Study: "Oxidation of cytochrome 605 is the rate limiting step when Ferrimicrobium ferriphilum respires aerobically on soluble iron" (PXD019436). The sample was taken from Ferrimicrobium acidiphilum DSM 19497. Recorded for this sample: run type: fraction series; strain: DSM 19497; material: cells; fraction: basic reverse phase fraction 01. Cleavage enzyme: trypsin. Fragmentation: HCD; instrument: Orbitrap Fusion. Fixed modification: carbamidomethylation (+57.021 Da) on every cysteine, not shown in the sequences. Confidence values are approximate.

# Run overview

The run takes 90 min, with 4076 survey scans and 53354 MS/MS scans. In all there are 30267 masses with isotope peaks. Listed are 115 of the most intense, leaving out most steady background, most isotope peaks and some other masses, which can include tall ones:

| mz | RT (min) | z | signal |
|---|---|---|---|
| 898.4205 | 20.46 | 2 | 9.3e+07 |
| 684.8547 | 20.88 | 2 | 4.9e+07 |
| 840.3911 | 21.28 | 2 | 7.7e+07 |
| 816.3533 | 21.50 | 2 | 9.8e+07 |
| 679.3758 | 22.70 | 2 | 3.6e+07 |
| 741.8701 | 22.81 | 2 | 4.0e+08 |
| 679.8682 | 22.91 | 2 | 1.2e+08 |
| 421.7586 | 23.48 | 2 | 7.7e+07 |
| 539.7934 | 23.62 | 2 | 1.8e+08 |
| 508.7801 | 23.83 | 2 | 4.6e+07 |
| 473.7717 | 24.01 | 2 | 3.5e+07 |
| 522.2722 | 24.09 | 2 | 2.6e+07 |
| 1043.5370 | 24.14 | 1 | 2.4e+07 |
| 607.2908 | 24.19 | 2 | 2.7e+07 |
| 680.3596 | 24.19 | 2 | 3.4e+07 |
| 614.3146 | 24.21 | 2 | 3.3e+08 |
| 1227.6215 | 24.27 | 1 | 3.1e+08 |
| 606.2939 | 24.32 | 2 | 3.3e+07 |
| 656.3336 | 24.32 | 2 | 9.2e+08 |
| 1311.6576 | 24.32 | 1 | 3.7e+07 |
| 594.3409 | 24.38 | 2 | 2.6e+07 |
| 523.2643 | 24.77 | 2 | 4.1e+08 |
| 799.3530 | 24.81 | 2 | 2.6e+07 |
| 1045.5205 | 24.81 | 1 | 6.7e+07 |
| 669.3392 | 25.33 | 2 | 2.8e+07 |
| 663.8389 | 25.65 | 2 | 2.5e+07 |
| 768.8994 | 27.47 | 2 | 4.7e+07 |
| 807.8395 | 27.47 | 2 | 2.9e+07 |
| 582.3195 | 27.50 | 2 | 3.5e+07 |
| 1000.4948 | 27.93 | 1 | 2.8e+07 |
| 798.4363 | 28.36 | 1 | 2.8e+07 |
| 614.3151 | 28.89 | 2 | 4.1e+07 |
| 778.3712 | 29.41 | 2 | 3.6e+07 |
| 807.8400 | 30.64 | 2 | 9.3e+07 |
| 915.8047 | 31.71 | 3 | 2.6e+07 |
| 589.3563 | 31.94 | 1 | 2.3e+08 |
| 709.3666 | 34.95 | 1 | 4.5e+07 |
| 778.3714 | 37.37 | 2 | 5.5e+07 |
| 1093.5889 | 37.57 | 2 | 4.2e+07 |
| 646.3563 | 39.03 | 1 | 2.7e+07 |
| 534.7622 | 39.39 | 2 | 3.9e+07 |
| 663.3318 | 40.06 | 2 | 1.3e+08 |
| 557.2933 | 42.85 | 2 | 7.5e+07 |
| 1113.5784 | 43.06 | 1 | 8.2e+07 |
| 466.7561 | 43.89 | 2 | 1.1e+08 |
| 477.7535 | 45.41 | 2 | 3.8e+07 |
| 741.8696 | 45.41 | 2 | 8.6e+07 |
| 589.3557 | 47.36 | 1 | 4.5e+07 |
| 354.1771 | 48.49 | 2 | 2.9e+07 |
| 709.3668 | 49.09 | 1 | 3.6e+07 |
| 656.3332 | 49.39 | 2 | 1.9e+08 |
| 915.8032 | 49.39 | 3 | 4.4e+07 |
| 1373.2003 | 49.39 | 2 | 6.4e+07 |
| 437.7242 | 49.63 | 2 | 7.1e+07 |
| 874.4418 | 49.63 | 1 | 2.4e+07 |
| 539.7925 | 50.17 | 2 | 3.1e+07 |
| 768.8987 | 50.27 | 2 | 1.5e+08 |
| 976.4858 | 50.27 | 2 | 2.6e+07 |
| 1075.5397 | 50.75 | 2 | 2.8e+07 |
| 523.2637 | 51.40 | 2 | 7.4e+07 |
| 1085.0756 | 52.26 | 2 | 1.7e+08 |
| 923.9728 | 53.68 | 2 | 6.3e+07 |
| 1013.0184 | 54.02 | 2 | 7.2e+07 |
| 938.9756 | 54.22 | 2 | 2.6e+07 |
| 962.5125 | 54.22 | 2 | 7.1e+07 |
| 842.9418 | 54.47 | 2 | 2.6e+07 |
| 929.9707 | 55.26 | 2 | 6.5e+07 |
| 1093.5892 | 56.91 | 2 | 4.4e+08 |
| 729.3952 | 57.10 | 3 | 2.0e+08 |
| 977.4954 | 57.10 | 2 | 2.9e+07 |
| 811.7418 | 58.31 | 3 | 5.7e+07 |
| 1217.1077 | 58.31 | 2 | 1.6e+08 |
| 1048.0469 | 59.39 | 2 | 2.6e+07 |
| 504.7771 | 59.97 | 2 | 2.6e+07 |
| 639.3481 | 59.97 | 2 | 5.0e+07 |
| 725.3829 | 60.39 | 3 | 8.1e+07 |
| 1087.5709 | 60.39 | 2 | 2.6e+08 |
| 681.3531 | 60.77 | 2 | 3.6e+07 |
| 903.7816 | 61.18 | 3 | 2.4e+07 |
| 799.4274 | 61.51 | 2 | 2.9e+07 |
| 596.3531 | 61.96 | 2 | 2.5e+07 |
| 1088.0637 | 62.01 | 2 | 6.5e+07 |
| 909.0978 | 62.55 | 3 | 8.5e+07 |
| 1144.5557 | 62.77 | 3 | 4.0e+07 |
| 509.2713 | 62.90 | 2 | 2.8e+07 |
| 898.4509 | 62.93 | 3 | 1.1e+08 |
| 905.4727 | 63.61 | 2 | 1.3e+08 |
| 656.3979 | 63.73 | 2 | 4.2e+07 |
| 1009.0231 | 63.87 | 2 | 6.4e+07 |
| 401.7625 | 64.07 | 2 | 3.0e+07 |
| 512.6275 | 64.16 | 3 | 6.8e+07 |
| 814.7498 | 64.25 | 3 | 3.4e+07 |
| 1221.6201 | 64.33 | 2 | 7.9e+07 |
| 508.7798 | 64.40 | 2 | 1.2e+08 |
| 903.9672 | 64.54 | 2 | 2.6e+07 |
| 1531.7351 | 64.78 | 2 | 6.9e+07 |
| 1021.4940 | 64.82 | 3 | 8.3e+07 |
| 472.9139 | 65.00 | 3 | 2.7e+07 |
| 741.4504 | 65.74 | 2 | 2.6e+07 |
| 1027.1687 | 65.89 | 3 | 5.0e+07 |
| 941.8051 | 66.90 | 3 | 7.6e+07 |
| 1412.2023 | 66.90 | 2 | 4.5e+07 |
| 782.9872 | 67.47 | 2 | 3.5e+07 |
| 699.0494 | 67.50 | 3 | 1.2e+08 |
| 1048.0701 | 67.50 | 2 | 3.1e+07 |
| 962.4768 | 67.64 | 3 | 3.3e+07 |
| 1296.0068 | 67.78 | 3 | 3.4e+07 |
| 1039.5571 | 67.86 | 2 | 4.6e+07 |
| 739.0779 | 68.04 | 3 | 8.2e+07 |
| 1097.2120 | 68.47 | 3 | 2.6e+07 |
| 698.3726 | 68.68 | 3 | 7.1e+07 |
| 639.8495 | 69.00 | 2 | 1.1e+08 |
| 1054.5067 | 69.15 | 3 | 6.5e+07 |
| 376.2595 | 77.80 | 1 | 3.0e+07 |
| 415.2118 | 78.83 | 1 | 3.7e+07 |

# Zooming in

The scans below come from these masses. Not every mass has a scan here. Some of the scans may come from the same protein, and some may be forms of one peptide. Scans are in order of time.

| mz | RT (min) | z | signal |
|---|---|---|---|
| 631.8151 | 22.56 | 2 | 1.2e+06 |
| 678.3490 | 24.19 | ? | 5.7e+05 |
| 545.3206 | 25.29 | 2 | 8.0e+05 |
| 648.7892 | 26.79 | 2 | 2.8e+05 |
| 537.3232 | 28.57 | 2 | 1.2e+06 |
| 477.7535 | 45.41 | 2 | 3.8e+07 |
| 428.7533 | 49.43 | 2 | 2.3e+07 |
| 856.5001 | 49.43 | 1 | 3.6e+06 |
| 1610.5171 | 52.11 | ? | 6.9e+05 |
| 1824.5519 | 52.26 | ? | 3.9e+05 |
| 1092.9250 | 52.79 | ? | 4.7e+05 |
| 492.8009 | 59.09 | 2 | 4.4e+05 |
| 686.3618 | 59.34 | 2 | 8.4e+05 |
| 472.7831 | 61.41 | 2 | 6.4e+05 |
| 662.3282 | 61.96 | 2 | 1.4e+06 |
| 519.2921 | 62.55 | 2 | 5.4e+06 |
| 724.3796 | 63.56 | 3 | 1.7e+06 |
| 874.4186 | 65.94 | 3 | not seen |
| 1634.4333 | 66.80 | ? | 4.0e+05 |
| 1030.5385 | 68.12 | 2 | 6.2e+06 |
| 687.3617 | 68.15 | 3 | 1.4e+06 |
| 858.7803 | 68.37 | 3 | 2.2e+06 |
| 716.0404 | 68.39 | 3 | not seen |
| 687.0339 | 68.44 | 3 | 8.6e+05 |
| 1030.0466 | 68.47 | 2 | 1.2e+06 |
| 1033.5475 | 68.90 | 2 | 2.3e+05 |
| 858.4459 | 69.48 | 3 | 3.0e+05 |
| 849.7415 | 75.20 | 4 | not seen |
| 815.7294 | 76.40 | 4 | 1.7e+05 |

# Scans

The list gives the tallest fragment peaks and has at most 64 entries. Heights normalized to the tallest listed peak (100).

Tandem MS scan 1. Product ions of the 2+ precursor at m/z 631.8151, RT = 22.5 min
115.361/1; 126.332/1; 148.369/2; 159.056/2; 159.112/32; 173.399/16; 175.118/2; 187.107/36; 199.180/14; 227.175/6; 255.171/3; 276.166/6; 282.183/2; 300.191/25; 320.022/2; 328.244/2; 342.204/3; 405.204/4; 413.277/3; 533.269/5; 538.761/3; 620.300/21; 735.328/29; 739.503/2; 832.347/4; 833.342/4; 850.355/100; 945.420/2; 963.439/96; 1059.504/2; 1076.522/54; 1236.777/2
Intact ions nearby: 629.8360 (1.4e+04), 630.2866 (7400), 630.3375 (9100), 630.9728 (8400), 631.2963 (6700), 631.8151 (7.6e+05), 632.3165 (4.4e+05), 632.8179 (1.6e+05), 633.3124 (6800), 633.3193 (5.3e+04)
Best candidate: SVILDDSQETR
ID confidence: secure, 99%
From: Phosphoenolpyruvate carboxykinase [GTP] (pckG, A0A0D8FW99)
Fragment ions: y(7) (850.36); y(8) (963.44); y(9) (1076.52); b(2) (187.11); a(2) (159.11); y(6) (735.33); b(3) (300.19); y(5) (620.30); int(IL-28) (199.18); y(2) (276.17); int(IL) (227.18); y(4) (533.27); y(3) (405.20); y(7)-18 (832.35); int(ILD) (342.20); b(4) (413.28); y(9)(2+) (538.76); y(9)-17 (1059.50); y(8)-18 (945.42); y(1) (175.12); b(3)-18 (282.18)

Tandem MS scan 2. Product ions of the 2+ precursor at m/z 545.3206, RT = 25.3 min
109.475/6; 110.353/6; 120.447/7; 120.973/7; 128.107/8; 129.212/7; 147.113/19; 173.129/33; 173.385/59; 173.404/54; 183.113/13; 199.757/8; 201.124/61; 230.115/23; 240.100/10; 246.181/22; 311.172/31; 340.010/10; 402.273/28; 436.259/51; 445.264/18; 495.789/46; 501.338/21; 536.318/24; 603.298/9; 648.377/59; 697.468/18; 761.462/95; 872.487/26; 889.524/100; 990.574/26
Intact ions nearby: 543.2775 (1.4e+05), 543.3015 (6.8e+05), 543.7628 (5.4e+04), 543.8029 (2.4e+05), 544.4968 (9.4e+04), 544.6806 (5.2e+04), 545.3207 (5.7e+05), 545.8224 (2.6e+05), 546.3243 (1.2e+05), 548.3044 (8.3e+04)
Best candidate: VTQLM[Oxidation]VGVVK
ID confidence: secure, 99%
From: Penicillin-binding protein A (pbpA, A0A0D8FUB7)
Fragment ions: y(8) (889.52); y(7) (761.46); b(2) (201.12); y(6) (648.38); y(9)(2+) (495.79); a(2) (173.13); b(3)-18 (311.17); y(4) (402.27); y(9) (990.57); y(8)-17 (872.49); precursor-18(2+) (536.32); int(TQ) (230.12); y(2) (246.18); y(5) (501.34); y(1) (147.11); y(8)(2+) (445.26); y(7)-64 (697.47); b(2)-18 (183.11)

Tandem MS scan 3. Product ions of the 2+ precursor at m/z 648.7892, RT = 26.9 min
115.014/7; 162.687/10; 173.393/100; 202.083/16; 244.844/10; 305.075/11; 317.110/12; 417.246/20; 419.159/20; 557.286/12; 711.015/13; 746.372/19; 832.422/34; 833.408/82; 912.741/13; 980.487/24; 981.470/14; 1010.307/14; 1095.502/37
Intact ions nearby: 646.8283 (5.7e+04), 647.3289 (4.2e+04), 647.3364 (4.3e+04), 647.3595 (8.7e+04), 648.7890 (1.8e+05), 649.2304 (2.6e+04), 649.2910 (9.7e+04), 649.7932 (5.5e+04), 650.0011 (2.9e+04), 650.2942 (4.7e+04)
Best candidate: SNDFSDDVIQ[Deamidated]R
ID confidence: probable, 95%
From: Cell wall synthesis protein Wag31 (divIVA, A0A0D8FTM7)
Fragment ions: y(7) (833.41); y(9) (1095.50); y(8) (980.49); y(3) (417.25); y(6) (746.37); b(2) (202.08); b(3) (317.11)

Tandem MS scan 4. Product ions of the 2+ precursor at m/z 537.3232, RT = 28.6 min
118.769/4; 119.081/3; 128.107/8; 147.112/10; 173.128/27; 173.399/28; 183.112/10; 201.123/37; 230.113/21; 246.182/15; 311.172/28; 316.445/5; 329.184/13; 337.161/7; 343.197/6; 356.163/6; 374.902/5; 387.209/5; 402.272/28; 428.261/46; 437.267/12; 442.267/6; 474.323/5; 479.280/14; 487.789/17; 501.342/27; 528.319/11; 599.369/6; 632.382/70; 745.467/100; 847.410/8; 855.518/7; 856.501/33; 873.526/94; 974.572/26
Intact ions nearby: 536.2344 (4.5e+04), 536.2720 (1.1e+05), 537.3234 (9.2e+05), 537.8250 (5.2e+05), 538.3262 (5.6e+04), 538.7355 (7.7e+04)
Compared with scan 2, this peptide measures about 15.99 Da lighter. Recurring here: that scan's b(2), y(1), y(2), y(4) and y(5). Moved by the same mass, divided by the ion's charge: that scan's y(6) to 632.38, y(7) to 745.47, y(8) to 873.53, y(8)(2+) to 437.27, y(9) to 974.57.
Best candidate: VTQLMVGVVK
ID confidence: secure, 99%
From: Penicillin-binding protein A (pbpA, A0A0D8FUB7)
Fragment ions: y(7) (745.47); y(8) (873.53); y(6) (632.38); b(2) (201.12); y(8)-17 (856.50); y(4) (402.27); b(3)-18 (311.17); a(2) (173.13); y(5) (501.34); y(9) (974.57); int(TQ) (230.11); y(9)(2+) (487.79); y(2) (246.18); y(9)-17(2+) (479.28); b(3) (329.18); y(8)(2+) (437.27); precursor-18(2+) (528.32); y(1) (147.11); b(2)-18 (183.11); b(4) (442.27); int(TQL) (343.20); int(MVGV) (387.21)

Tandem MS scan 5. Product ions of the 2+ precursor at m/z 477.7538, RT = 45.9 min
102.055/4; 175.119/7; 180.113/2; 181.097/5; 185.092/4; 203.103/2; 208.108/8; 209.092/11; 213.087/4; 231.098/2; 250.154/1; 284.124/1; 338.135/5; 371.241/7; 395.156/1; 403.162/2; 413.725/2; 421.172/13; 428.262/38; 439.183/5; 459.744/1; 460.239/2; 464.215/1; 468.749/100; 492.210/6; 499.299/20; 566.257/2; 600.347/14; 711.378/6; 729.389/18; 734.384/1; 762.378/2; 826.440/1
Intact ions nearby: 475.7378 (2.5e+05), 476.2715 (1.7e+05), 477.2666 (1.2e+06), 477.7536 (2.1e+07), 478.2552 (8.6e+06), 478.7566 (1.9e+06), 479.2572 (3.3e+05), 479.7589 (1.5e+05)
Best candidate: QPETAGPVR
ID confidence: secure, 99%
From: ATP synthase subunit c (atpE, A0A0D8FYN3)
Fragment ions: precursor-18(2+) (468.75); y(4) (428.26); y(5) (499.30); y(7) (729.39); y(6) (600.35); b(2)-17 (209.09); b(2)-18 (208.11); y(3) (371.24); y(1) (175.12); y(7)-18 (711.38); b(4)-17 (439.18); b(3)-17 (338.14); int(ET-18) (213.09); imm. E (102.06); b(8)-18 (762.38); y(8)(2+) (413.73); int(ET-28) (203.10); int(ET) (231.10); b(6)-18 (566.26); y(8) (826.44); y(5)(2+) (250.15)

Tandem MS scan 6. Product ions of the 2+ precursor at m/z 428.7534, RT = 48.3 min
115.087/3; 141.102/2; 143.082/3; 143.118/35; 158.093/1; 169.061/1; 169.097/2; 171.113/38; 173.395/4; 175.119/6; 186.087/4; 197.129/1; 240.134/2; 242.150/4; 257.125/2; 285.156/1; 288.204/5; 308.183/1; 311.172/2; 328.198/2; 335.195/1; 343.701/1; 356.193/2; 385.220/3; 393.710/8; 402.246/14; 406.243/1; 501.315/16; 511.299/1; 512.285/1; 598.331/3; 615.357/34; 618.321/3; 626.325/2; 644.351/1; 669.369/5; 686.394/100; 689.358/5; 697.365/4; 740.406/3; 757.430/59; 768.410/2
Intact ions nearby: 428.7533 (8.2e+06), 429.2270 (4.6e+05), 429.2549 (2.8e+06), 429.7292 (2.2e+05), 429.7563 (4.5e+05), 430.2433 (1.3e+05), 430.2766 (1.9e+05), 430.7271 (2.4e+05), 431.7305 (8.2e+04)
Best candidate: VAANVNLR
ID confidence: secure, 99%
From: ATP synthase subunit c (atpE, A0A0D8FYN3)
Fragment ions: y(6) (686.39); y(7) (757.43); b(2) (171.11); a(2) (143.12); y(5) (615.36); y(4) (501.32); y(3) (402.25); y(1) (175.12); y(6)-17 (669.37); y(2) (288.20); int(AN) (186.09); b(3) (242.15); y(3)-17 (385.22); y(5)-17 (598.33); int(AA) (143.08); int(AA-28) (115.09); y(7)-17 (740.41); b(4) (356.19); int(AAN) (257.13); a(4) (328.20); y(6)(2+) (343.70); y(5)(2+) (308.18); int(ANV) (285.16); y(1)-17 (158.09)

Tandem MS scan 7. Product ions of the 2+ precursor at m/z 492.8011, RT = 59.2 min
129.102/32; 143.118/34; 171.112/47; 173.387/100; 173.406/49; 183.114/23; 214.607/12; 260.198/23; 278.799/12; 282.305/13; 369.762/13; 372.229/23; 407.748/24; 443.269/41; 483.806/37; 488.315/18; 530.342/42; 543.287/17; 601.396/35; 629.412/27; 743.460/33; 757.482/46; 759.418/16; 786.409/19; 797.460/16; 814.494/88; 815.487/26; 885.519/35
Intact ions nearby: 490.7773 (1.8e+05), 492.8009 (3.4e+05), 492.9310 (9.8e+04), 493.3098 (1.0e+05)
Relative to scan 6, the neutral mass is about 128.10 Da heavier. Shared peaks include that scan's b(2). Shifted by that mass, divided by the ion's charge: scan 6's y(3) to 530.34 (y(4) here), y(4) to 629.41 (y(5) here), y(5) to 743.46 (y(6) here), y(5)(2+) to 372.23 (y(6)(2+) here), y(6) to 814.49 (y(7) here).
Best candidate: VAANVNLRK
ID confidence: secure, 99%
From: ATP synthase subunit c (atpE, A0A0D8FYN3)
Fragment ions: y(7) (814.49); b(2) (171.11); y(4) (530.34); y(8)(2+) (443.27); y(8) (885.52); a(2) (143.12); y(6) (743.46); y(1)-18 (129.10); y(5) (629.41); y(7)(2+) (407.75); y(6)(2+) (372.23); y(7)-17 (797.46)

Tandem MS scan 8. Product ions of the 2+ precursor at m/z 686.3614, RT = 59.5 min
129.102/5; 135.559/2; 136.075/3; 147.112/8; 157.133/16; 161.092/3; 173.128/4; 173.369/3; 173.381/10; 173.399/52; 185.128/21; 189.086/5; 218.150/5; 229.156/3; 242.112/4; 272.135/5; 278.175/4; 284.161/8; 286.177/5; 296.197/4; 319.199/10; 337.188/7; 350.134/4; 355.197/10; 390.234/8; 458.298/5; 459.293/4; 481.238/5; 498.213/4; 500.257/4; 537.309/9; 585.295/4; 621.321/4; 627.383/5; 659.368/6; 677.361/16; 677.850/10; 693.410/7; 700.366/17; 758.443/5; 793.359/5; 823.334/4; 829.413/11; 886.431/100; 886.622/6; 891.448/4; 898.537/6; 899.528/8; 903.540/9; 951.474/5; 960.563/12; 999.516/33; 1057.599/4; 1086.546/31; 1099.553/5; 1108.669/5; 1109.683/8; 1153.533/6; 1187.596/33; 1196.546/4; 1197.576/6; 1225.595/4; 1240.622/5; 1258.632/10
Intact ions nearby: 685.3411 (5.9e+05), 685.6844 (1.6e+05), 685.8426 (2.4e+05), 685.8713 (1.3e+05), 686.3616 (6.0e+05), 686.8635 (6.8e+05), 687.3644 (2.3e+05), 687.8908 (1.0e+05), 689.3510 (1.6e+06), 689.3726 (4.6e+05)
Best candidate: LATSLGEYFATAK
ID confidence: secure, 99%
From: Orotidine 5'-phosphate decarboxylase (pyrF, A0A0D8FSU2)
Fragment ions: y(8) (886.43); y(9) (999.52); y(11) (1187.60); y(10) (1086.55); b(2) (185.13); y(6) (700.37); a(2) (157.13); precursor-18(2+) (677.36); y(7) (829.41); b(4)-18 (355.20); y(3) (319.20); y(12) (1258.63); precursor-17(2+) (677.85); y(5) (537.31); y(1) (147.11); y(4) (390.23); y(2) (218.15); b(3) (286.18); int(TS) (189.09); y(1)-18 (129.10); y(12)-18 (1240.62); y(9)(2+) (500.26); y(11)-18(2+) (585.30); int(GEY) (350.13); b(12) (1225.60); imm. Y (136.08); int(TS-28) (161.09)

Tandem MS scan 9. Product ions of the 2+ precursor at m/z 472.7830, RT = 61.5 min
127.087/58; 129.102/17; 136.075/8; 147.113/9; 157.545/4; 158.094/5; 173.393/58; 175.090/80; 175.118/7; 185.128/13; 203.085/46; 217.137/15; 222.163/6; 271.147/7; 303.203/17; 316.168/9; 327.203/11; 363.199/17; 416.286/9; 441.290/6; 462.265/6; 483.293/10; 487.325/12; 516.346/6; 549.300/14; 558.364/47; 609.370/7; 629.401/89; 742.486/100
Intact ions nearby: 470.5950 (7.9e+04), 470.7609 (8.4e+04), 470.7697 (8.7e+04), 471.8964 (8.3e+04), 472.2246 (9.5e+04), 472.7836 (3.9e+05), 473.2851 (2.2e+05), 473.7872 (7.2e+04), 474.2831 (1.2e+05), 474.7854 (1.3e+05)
Best candidate: AMLAAALGVK
ID confidence: secure, 99%
From: Penicillin-binding protein A (pbpA, A0A0D8FUB7)
Fragment ions: y(8) (742.49); y(7) (629.40); a(2) (175.09); y(6) (558.36); b(2) (203.09); y(3) (303.20); y(1)-18 (129.10); int(LA) (185.13); y(5) (487.33); int(LAAA) (327.20); y(1) (147.11); y(4) (416.29); b(3) (316.17)

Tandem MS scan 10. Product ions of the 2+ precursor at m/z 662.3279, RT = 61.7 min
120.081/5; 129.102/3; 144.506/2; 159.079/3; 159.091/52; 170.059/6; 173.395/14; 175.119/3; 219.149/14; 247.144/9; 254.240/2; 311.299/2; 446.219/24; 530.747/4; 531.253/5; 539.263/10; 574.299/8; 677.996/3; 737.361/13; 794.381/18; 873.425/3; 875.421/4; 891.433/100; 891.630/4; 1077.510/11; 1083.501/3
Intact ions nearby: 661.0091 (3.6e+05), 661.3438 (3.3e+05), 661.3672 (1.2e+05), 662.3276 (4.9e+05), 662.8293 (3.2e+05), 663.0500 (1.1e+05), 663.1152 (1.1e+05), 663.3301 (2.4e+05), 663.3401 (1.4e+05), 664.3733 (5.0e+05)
Best candidate: FVWPGYGENVR
ID confidence: secure, 99%
From: Phosphoenolpyruvate carboxykinase [GTP] (pckG, A0A0D8FW99)
Fragment ions: y(8) (891.43); imm. W (159.09); y(8)(2+) (446.22); y(7) (794.38); a(2) (219.15); y(6) (737.36); y(9) (1077.51); y(9)(2+) (539.26); b(2) (247.14); y(5) (574.30); imm. F (120.08); y(9)-17(2+) isotope (531.25); y(9)-17(2+) (530.75); y(1) (175.12); y(8)-18 (873.43)

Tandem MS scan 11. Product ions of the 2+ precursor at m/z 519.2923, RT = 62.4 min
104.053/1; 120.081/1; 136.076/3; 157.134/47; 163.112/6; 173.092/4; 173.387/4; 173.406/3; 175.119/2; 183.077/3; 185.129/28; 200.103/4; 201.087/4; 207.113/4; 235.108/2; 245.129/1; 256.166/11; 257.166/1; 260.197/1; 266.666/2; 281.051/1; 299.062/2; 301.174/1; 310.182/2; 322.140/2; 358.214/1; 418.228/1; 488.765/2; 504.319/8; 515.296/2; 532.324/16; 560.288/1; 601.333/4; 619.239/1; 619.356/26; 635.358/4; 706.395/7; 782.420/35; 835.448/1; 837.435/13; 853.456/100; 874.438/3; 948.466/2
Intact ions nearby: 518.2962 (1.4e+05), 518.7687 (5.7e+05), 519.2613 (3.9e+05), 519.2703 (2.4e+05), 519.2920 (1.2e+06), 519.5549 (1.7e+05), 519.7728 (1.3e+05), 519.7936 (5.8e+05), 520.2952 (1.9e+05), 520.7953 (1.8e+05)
Best candidate: AIAYSPFLR
ID confidence: secure, 99%
From: Aspartyl/asparaginyl beta-hydroxylase (FEAC_21390, A0A0D8FS92)
Fragment ions: y(7) (853.46); a(2) (157.13); y(6) (782.42); b(2) (185.13); y(5) (619.36); y(4) (532.32); b(3) (256.17); int(AY-28) (207.11); imm. Y (136.08); y(1) (175.12); int(AY) (235.11); int(AYS) (322.14); y(4)(2+) (266.67); y(5)(2+) (310.18); y(4)-17 (515.30); y(7)-18(2+) (418.23); int(PFL) (358.21); y(5)-18(2+) (301.17); y(7)-18 (835.45); imm. F (120.08); int(PF) (245.13)
Another precursor seems to contribute: AQMAMPFLK, 2+, precursor 518.77. Ions: b(2) (200.10); y(2) (260.20); y(4) (504.32); y(5) (635.36); y(6) (706.40); y(7) (837.44)

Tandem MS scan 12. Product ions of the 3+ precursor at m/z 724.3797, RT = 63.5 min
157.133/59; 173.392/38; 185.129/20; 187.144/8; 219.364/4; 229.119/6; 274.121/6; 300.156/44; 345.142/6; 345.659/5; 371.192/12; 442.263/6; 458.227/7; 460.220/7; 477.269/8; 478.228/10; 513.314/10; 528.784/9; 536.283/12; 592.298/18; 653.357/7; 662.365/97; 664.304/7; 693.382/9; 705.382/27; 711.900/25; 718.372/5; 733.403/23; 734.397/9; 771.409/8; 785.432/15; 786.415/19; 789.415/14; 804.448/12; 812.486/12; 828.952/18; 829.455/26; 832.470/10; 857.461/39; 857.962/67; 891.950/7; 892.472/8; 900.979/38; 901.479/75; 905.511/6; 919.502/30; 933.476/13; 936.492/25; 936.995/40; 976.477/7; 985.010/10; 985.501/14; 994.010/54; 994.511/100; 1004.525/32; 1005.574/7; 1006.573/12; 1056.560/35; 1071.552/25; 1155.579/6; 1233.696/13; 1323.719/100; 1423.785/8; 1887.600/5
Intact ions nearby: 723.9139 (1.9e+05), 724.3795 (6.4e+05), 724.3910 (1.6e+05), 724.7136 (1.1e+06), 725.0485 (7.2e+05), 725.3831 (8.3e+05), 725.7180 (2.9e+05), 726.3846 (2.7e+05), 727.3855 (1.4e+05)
Best candidate: AIDASGSFVPAVHSVGYPLAGR
ID confidence: secure, 99%
From: Phosphoenolpyruvate carboxykinase [GTP] (pckG, A0A0D8FW99)
Fragment ions: y(20)(2+) isotope (994.51); y(13) (1323.72); y(13)(2+) (662.37); y(18)(2+) isotope (901.48); y(17)(2+) isotope (857.96); a(2) (157.13); y(20)(2+) (994.01); b(3) (300.16); y(19)(2+) isotope (937.00); y(17)(2+) (857.46); y(18)(2+) (900.98); y(10) (1056.56); y(9) (919.50); y(16)(2+) isotope (829.46); y(19)(2+) (936.49); y(14)(2+) (711.90); y(7) (733.40); b(2) (185.13); y(16)(2+) (828.95); y(15)(2+) (785.43); y(20)-17(2+) (985.50); b(4) (371.19); y(20)-18(2+) (985.01); y(5) (513.31); y(8) (832.47); y(10)(2+) (528.78); y(18)-17(2+) (892.47); b(5) (458.23); y(13)-18(2+) (653.36); int(ID) (229.12); precursor-18(3+) (718.37)

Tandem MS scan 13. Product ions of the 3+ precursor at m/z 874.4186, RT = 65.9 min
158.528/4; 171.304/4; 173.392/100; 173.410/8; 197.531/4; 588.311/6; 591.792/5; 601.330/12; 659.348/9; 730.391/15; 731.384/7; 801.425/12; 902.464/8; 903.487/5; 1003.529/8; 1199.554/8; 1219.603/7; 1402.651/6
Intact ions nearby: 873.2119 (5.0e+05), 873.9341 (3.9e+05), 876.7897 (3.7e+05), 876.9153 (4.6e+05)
Best candidate: SWEHGVFLGSVMASETTAAAEGAVGR selected as M+1
ID confidence: probable, 90%
From: Phosphoenolpyruvate carboxykinase [GTP] (pckG, A0A0D8FW99)
Fragment ions: y(8) (730.39); y(9) (801.43); y(7) (659.35); y(11) (1003.53); y(10) (902.46); y(13) (1219.60); y(6) (588.31)

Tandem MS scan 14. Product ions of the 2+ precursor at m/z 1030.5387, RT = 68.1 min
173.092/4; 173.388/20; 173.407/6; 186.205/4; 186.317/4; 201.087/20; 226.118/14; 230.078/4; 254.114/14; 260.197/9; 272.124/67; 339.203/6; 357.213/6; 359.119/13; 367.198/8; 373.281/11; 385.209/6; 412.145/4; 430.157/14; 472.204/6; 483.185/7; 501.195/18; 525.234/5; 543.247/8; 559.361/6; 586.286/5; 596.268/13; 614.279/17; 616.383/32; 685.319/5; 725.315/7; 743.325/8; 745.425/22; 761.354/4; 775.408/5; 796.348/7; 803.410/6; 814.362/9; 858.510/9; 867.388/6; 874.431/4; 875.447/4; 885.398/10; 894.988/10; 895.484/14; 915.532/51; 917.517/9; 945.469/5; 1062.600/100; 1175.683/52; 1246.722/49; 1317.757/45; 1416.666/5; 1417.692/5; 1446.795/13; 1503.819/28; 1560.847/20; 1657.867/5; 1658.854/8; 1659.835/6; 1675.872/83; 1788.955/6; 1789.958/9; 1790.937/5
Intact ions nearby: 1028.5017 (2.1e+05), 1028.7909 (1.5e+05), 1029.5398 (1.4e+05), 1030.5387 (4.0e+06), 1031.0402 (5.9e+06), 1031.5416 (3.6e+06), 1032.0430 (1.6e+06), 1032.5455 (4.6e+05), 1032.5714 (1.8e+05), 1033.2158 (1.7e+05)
Best candidate: EAALN[Deamidated]GGEAAIFGLEGWLLK
ID confidence: secure, 99%
From: Aspartyl/asparaginyl beta-hydroxylase (FEAC_21390, A0A0D8FS92)
Fragment ions: y(9) (1062.60); y(16) (1675.87); b(3) (272.12); y(10) (1175.68); y(8) (915.53); y(11) (1246.72); y(12) (1317.76); y(5) (616.38); y(14) (1503.82); y(6) (745.43); b(2) (201.09); y(15) (1560.85); b(7) (614.28); y(17)(2+) isotope (895.48); b(3)-18 (254.11); b(7)-18 (596.27); y(13) (1446.80); int(N[Deamidated]GGE) (359.12); y(3) (373.28); b(10) (885.40); y(17)(2+) (894.99); y(2) (260.20); b(9) (814.36); y(7) (858.51); y(17) isotope (1789.96); y(16)-17 (1658.85); b(4)-18 (367.20); b(8) (743.33); b(8)-18 (725.32); b(9)-18 (796.35); a(4) (357.21); b(10)-18 (867.39); y(4) (559.36); b(4) (385.21); y(17) (1788.96); a(7) (586.29); y(16)-18 (1657.87); a(2) (173.09); int(N[Deamidated]GG) (230.08)

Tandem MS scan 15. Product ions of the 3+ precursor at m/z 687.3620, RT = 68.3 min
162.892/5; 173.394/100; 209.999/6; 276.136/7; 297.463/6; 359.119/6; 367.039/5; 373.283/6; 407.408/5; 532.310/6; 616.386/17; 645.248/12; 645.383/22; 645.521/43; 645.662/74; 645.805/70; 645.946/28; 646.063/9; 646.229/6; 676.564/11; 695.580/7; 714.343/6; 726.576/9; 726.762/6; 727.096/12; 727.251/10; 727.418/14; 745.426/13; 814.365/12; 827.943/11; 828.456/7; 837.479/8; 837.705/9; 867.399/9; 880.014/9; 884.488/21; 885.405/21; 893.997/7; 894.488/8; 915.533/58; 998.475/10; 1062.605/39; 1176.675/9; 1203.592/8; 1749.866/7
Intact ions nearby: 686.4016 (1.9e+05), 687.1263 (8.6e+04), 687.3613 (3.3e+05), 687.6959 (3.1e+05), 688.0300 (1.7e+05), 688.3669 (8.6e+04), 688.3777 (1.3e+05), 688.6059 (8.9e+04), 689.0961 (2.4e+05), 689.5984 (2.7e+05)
The same neutral mass as scan 14, at another charge and at about the same time. The peaks in common include that scan's b(9), b(10), y(3), y(5), y(6), y(8) and y(9).
Best candidate: EAALN[Deamidated]GGEAAIFGLEGWLLK
ID confidence: favoured, 75%
Runners-up: anything else, outside chance, 25%
From: Aspartyl/asparaginyl beta-hydroxylase (FEAC_21390, A0A0D8FS92), if the peptide is right
Fragment ions: y(8) (915.53); y(9) (1062.61); b(10) (885.41); y(5) (616.39); y(6)-18 (727.42); y(6) (745.43); b(9) (814.37); b(11) (998.48); b(10)-18 (867.40); y(3) (373.28); int(N[Deamidated]GGE) (359.12)

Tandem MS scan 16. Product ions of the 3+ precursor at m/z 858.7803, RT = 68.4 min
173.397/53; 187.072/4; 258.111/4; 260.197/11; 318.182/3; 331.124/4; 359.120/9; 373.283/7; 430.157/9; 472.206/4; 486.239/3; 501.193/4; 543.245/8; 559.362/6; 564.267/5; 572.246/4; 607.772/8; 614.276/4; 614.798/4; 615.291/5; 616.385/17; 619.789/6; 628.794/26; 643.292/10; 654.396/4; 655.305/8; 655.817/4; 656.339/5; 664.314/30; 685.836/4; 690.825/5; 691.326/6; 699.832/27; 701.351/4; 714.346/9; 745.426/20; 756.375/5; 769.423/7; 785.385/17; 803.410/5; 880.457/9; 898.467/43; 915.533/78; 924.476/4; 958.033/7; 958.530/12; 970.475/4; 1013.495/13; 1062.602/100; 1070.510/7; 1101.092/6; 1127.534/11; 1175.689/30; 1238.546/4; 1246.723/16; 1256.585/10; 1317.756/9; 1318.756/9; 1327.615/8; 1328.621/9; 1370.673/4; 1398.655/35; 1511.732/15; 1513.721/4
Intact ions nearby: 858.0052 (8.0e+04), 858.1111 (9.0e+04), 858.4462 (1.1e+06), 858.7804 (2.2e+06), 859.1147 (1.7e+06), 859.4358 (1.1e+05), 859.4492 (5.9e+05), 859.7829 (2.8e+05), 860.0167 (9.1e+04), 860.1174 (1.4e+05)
Best candidate: EDLREAALN[Deamidated]GGEAAIFGLEGWLLK selected as M+1
ID confidence: probable, 90%
From: Aspartyl/asparaginyl beta-hydroxylase (FEAC_21390, A0A0D8FS92)
Fragment ions: y(9) (1062.60); y(8) (915.53); b(8) (898.47); b(14) (1398.66); y(10) (1175.69); b(13)(2+) (664.31); b(14)(2+) (699.83); b(12)(2+) (628.79); y(6) (745.43); b(7) (785.39); y(5) (616.39); y(11) (1246.72); b(15) (1511.73); b(9) (1013.50); b(11) (1127.53); y(2) (260.20); b(12) (1256.59); int(N[Deamidated]GGE) (359.12); b(8)-18 (880.46); y(12) isotope (1318.76); b(6) (714.35); y(12) (1317.76); b(13) isotope (1328.62); b(13) (1327.62); b(13)-18(2+) (655.31); b(10) (1070.51); y(3) (373.28); y(4) (559.36); b(14)-17(2+) (691.33); b(12)-18(2+) (619.79); b(11)(2+) (564.27); b(15)(2+) (756.38); b(14)-18(2+) (690.83); int(GEA) (258.11); b(19)-18(2+) (970.48); int(GE) (187.07); int(LEGW) (486.24); int(IFG) (318.18)

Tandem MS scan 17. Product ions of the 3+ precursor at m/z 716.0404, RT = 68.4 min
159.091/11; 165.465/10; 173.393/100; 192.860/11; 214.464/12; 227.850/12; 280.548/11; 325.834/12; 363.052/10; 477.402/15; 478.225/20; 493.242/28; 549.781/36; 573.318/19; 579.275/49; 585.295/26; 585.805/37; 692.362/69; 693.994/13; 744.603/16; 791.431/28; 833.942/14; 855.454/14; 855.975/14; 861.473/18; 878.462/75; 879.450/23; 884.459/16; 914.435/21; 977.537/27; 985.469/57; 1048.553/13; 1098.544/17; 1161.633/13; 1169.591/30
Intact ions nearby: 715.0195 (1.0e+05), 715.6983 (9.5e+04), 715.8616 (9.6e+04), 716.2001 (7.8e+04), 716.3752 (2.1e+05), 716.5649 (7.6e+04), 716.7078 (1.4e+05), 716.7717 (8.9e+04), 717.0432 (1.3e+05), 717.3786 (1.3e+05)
Best candidate: KADEEMPIALAVSVLTSESR
ID confidence: probable, 90%
From: Orotidine 5'-phosphate decarboxylase (pyrF, A0A0D8FSU2)
Fragment ions: y(8) (878.46); y(6) (692.36); b(9) (985.47); y(5) (579.28); b(10)(2+) (549.78); b(11) (1169.59); y(7) (791.43); b(9)(2+) (493.24); y(9) (977.54); b(11)(2+) (585.30); b(8) (914.44); y(4) (478.23); b(10) (1098.54); y(10) (1048.55); y(11) (1161.63)

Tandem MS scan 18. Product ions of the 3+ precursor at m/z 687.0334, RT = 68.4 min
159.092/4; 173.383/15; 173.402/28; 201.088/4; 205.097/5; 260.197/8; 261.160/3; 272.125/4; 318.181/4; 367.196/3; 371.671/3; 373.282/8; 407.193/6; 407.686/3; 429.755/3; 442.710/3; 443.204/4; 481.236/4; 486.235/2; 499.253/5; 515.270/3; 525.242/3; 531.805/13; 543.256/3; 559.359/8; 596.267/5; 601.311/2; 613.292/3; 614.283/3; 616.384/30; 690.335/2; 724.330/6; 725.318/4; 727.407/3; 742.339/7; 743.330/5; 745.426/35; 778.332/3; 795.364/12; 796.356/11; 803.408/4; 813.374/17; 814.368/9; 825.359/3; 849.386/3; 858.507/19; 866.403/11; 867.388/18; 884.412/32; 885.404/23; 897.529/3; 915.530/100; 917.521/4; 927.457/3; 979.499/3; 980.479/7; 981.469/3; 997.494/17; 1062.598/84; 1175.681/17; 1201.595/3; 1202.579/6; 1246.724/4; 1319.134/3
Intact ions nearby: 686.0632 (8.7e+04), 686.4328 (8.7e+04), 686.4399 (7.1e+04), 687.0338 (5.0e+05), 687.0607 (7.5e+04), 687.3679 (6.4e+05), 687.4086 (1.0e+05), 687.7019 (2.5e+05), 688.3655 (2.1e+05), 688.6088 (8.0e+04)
Relative to scan 14, this peptide measures about 0.98 Da lighter. The peaks in common include scan 14's y(4), y(5), y(6), y(7), y(8), y(9), y(10) and y(11). Moved by the same mass: scan 14's b(7) to 613.29, b(8) to 742.34, b(9) to 813.37, b(10) to 884.41.
Best candidate: EAALNGGEAAIFGLEGWLLK
ID confidence: secure, 99%
From: Aspartyl/asparaginyl beta-hydroxylase (FEAC_21390, A0A0D8FS92)
Fragment ions: y(8) (915.53); y(9) (1062.60); y(6) (745.43); b(10) (884.41); y(5) (616.38); y(7) (858.51); b(10)-17 (867.39); y(10) (1175.68); b(9) (813.37); b(11) (997.49); y(9)(2+) (531.81); b(9)-18 (795.36); b(9)-17 (796.36); b(10)-18 (866.40); y(2) (260.20); y(4) (559.36); y(3) (373.28); b(8) (742.34); b(11)-17 (980.48); b(8)-18 (724.33); b(5) (499.25); b(7)-17 (596.27); int(FG) (205.10); y(11) (1246.72); imm. W (159.09); b(8)-17 (725.32); int(IFG) (318.18); b(5)-18 (481.24); b(3) (272.13); b(2) (201.09); b(4)-18 (367.20); y(8)-18 (897.53); b(13) (1201.60); b(7) (613.29); y(6)-18 (727.41); y(7)(2+) (429.76); int(IF) (261.16); int(LEGW) (486.24)

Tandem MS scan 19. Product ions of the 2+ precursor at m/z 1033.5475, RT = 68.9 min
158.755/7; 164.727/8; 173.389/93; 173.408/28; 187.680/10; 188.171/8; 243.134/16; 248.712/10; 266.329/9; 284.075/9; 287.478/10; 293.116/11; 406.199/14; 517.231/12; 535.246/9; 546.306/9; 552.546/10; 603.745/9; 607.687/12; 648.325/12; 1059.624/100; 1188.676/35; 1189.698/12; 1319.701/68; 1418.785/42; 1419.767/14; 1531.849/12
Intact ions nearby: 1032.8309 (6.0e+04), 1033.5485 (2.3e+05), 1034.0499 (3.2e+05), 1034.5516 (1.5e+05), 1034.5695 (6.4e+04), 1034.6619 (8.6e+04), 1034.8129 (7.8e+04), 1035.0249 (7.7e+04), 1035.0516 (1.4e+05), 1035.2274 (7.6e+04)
Best candidate: EYLELVMEPELSVVLFR
ID confidence: probable, 90%
From: L-2,4-diaminobutyrate decarboxylase (ddc, A0A0D8FQK6)
Fragment ions: y(9) (1059.62); y(11) (1319.70); y(12) (1418.79); y(10) (1188.68); int(LE) (243.13); b(3) (406.20); y(13) (1531.85); b(5) (648.33); b(4)-18 (517.23); b(2) (293.12); b(4) (535.25)

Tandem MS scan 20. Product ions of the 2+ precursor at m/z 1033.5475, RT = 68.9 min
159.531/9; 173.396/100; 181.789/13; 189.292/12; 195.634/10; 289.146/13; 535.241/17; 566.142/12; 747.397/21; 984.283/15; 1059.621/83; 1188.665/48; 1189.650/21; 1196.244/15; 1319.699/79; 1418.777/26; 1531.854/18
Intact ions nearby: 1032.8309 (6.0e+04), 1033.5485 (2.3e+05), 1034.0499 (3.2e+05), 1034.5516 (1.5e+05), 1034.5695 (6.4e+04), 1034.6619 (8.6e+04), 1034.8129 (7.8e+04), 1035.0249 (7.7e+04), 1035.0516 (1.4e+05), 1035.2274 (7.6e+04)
The same precursor as scan 19 and at about the same time. Shared peaks include that scan's b(4), y(9), y(10), y(11), y(12) and y(13).
Best candidate: EYLELVMEPELSVVLFR
ID confidence: probable, 90%
From: L-2,4-diaminobutyrate decarboxylase (ddc, A0A0D8FQK6)
Fragment ions: y(9) (1059.62); y(11) (1319.70); y(10) (1188.67); y(12) (1418.78); b(6) (747.40); y(13) (1531.85); b(4) (535.24)

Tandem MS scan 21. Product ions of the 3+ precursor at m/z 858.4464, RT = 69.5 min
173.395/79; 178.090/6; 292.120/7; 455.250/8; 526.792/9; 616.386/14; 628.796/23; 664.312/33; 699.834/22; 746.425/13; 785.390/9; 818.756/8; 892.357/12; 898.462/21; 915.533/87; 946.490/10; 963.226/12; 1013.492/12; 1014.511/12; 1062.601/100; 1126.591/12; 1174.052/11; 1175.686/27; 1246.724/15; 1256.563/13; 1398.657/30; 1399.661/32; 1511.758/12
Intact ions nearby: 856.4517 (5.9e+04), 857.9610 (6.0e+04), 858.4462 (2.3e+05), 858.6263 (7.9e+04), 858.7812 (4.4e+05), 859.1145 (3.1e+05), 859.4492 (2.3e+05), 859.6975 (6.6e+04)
Compared with scan 14, this peptide measures about 513.25 Da heavier. Recurring here: scan 14's y(5), y(8), y(9), y(10) and y(11). Shifted by that mass: scan 14's b(3) to 785.39 (b(7) here), b(4) to 898.46 (b(8) here), b(8) to 1256.56 (b(12) here), b(10) to 1398.66 (b(14) here).
Best candidate: EDLREAALN[Deamidated]GGEAAIFGLEGWLLK
ID confidence: probable, 90%
From: Aspartyl/asparaginyl beta-hydroxylase (FEAC_21390, A0A0D8FS92)
Fragment ions: y(9) (1062.60); y(8) (915.53); b(13)(2+) (664.31); b(14) isotope (1399.66); b(14) (1398.66); y(10) (1175.69); b(12)(2+) (628.80); b(14)(2+) (699.83); b(8) (898.46); y(11) (1246.72); y(5) (616.39); b(12) (1256.56); b(9) (1013.49); b(15) (1511.76); b(7) (785.39)

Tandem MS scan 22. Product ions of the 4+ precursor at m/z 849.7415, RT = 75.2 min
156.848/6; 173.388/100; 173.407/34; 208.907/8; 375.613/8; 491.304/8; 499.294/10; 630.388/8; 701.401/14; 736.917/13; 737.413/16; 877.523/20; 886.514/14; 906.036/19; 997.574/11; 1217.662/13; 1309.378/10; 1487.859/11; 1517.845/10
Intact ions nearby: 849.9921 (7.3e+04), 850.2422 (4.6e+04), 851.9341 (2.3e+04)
Best candidate: KGLAELGSGLAYGLAALGPGIGIGIIFGQAISAIAR
ID confidence: probable, 90%
From: ATP synthase subunit c (atpE, A0A0D8FYN3)
Fragment ions: y(18)(2+) (877.52); y(19)(2+) (906.04); b(16)(2+) isotope (737.41); y(9) (886.51); b(15)(2+) (701.40); b(16)(2+) (736.92); b(13) (1217.66); b(11) (997.57); b(5) (499.29); y(6) (630.39)

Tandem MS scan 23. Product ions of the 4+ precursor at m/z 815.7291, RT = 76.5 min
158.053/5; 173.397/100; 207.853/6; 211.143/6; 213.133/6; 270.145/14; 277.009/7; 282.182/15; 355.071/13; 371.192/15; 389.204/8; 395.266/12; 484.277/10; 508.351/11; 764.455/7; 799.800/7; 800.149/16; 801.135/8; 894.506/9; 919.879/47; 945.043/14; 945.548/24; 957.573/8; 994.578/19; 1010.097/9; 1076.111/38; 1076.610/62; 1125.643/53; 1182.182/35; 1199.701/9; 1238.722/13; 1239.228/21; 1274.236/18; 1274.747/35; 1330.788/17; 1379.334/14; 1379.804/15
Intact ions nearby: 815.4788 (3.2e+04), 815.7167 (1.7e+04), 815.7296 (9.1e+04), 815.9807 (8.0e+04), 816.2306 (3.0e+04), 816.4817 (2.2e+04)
Best candidate: TSVTIPLALIVYVTFIVVGIKKQGFGGYFK selected as M+1
ID confidence: probable, 90%
From: ATP synthase subunit a (atpB, A0A0D8FW98)
Fragment ions: y(19)(2+) isotope (1076.61); y(20)(2+) (1125.64); y(25)(3+) (919.88); y(19)(2+) (1076.11); y(21)(2+) (1182.18); y(23)(2+) isotope (1274.75); y(17)(2+) isotope (945.55); y(22)(2+) isotope (1239.23); y(18)(2+) (994.58); y(23)(2+) (1274.24); y(24)(2+) (1330.79); b(4)-18 (371.19); int(PLA) (282.18); y(25)(2+) (1379.33); b(3)-18 (270.15); y(17)(2+) (945.04); y(22)(2+) (1238.72); int(IPLA) (395.27); int(PLALI) (508.35); b(5)-18 (484.28); y(16)(2+) (894.51); y(26)(3+) (957.57); b(4) (389.20); int(IP) (211.14)

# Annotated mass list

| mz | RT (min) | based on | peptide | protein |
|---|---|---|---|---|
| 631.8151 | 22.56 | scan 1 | SVILDDSQETR | pckG |
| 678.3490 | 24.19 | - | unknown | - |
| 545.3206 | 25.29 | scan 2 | VTQLM[Oxidation]VGVVK | pbpA |
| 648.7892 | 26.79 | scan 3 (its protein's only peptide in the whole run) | SNDFSDDVIQ[Deamidated]R | divIVA (rests on one peptide) |
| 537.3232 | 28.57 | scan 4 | VTQLMVGVVK | pbpA |
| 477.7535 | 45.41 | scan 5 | QPETAGPVR | atpE |
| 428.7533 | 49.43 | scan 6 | VAANVNLR | atpE |
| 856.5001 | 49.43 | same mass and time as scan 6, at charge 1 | VAANVNLR | atpE |
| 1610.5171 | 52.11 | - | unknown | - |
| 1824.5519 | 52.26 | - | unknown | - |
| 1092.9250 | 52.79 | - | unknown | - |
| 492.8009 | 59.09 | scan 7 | VAANVNLRK | atpE |
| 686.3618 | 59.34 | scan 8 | LATSLGEYFATAK | pyrF |
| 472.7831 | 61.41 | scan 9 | AMLAAALGVK | pbpA |
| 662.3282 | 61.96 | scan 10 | FVWPGYGENVR | pckG |
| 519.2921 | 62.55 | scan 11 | AIAYSPFLR | Aspartyl/asparaginyl beta-hydroxylase (A0A0D8FS92) |
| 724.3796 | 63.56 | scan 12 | AIDASGSFVPAVHSVGYPLAGR | pckG |
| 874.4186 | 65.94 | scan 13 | SWEHGVFLGSVMASETTAAAEGAVGR selected as M+1 | pckG |
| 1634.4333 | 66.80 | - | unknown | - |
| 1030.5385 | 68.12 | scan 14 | EAALN[Deamidated]GGEAAIFGLEGWLLK | Aspartyl/asparaginyl beta-hydroxylase (A0A0D8FS92) |
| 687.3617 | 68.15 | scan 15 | EAALN[Deamidated]GGEAAIFGLEGWLLK (uncertain) | Aspartyl/asparaginyl beta-hydroxylase (A0A0D8FS92), if the peptide is right |
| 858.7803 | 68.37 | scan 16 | EDLREAALN[Deamidated]GGEAAIFGLEGWLLK selected as M+1 | Aspartyl/asparaginyl beta-hydroxylase (A0A0D8FS92) |
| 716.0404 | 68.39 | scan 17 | KADEEMPIALAVSVLTSESR | pyrF |
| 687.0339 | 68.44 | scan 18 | EAALNGGEAAIFGLEGWLLK | Aspartyl/asparaginyl beta-hydroxylase (A0A0D8FS92) |
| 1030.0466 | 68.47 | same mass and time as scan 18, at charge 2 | EAALNGGEAAIFGLEGWLLK | Aspartyl/asparaginyl beta-hydroxylase (A0A0D8FS92) |
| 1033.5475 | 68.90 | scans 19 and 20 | EYLELVMEPELSVVLFR | ddc |
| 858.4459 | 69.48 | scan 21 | EDLREAALN[Deamidated]GGEAAIFGLEGWLLK | Aspartyl/asparaginyl beta-hydroxylase (A0A0D8FS92) |
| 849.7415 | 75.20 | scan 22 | KGLAELGSGLAYGLAALGPGIGIGIIFGQAISAIAR | atpE |
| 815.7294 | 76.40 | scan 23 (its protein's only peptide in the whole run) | TSVTIPLALIVYVTFIVVGIKKQGFGGYFK selected as M+1 | atpB (rests on one peptide) |

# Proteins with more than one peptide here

- Scans 1, 10, 12 and 13: 4 peptides of Phosphoenolpyruvate carboxykinase [GTP] (pckG, A0A0D8FW99). These scans cover residues 24-34, 158-179, 416-441 and 492-502 of its 591 residues.
- Scans 2, 4 and 9: 2 peptides of Penicillin-binding protein A (pbpA, A0A0D8FUB7). These scans cover residues 393-402 and 480-489 of its 490 residues.
- Scans 5, 6, 7 and 22: 4 peptides of ATP synthase subunit c (atpE, A0A0D8FYN3). These scans cover residues 11-63 of its 91 residues.
- Scans 8 and 17: 2 peptides of Orotidine 5'-phosphate decarboxylase (pyrF, A0A0D8FSU2). These scans cover residues 48-60 and 136-155 of its 252 residues.
- Scans 11, 14, 16, 18 and 21: 3 peptides of Aspartyl/asparaginyl beta-hydroxylase (FEAC_21390, A0A0D8FS92). These scans cover residues 28-51 and 244-252 of its 271 residues. Scan 15 may belong here too.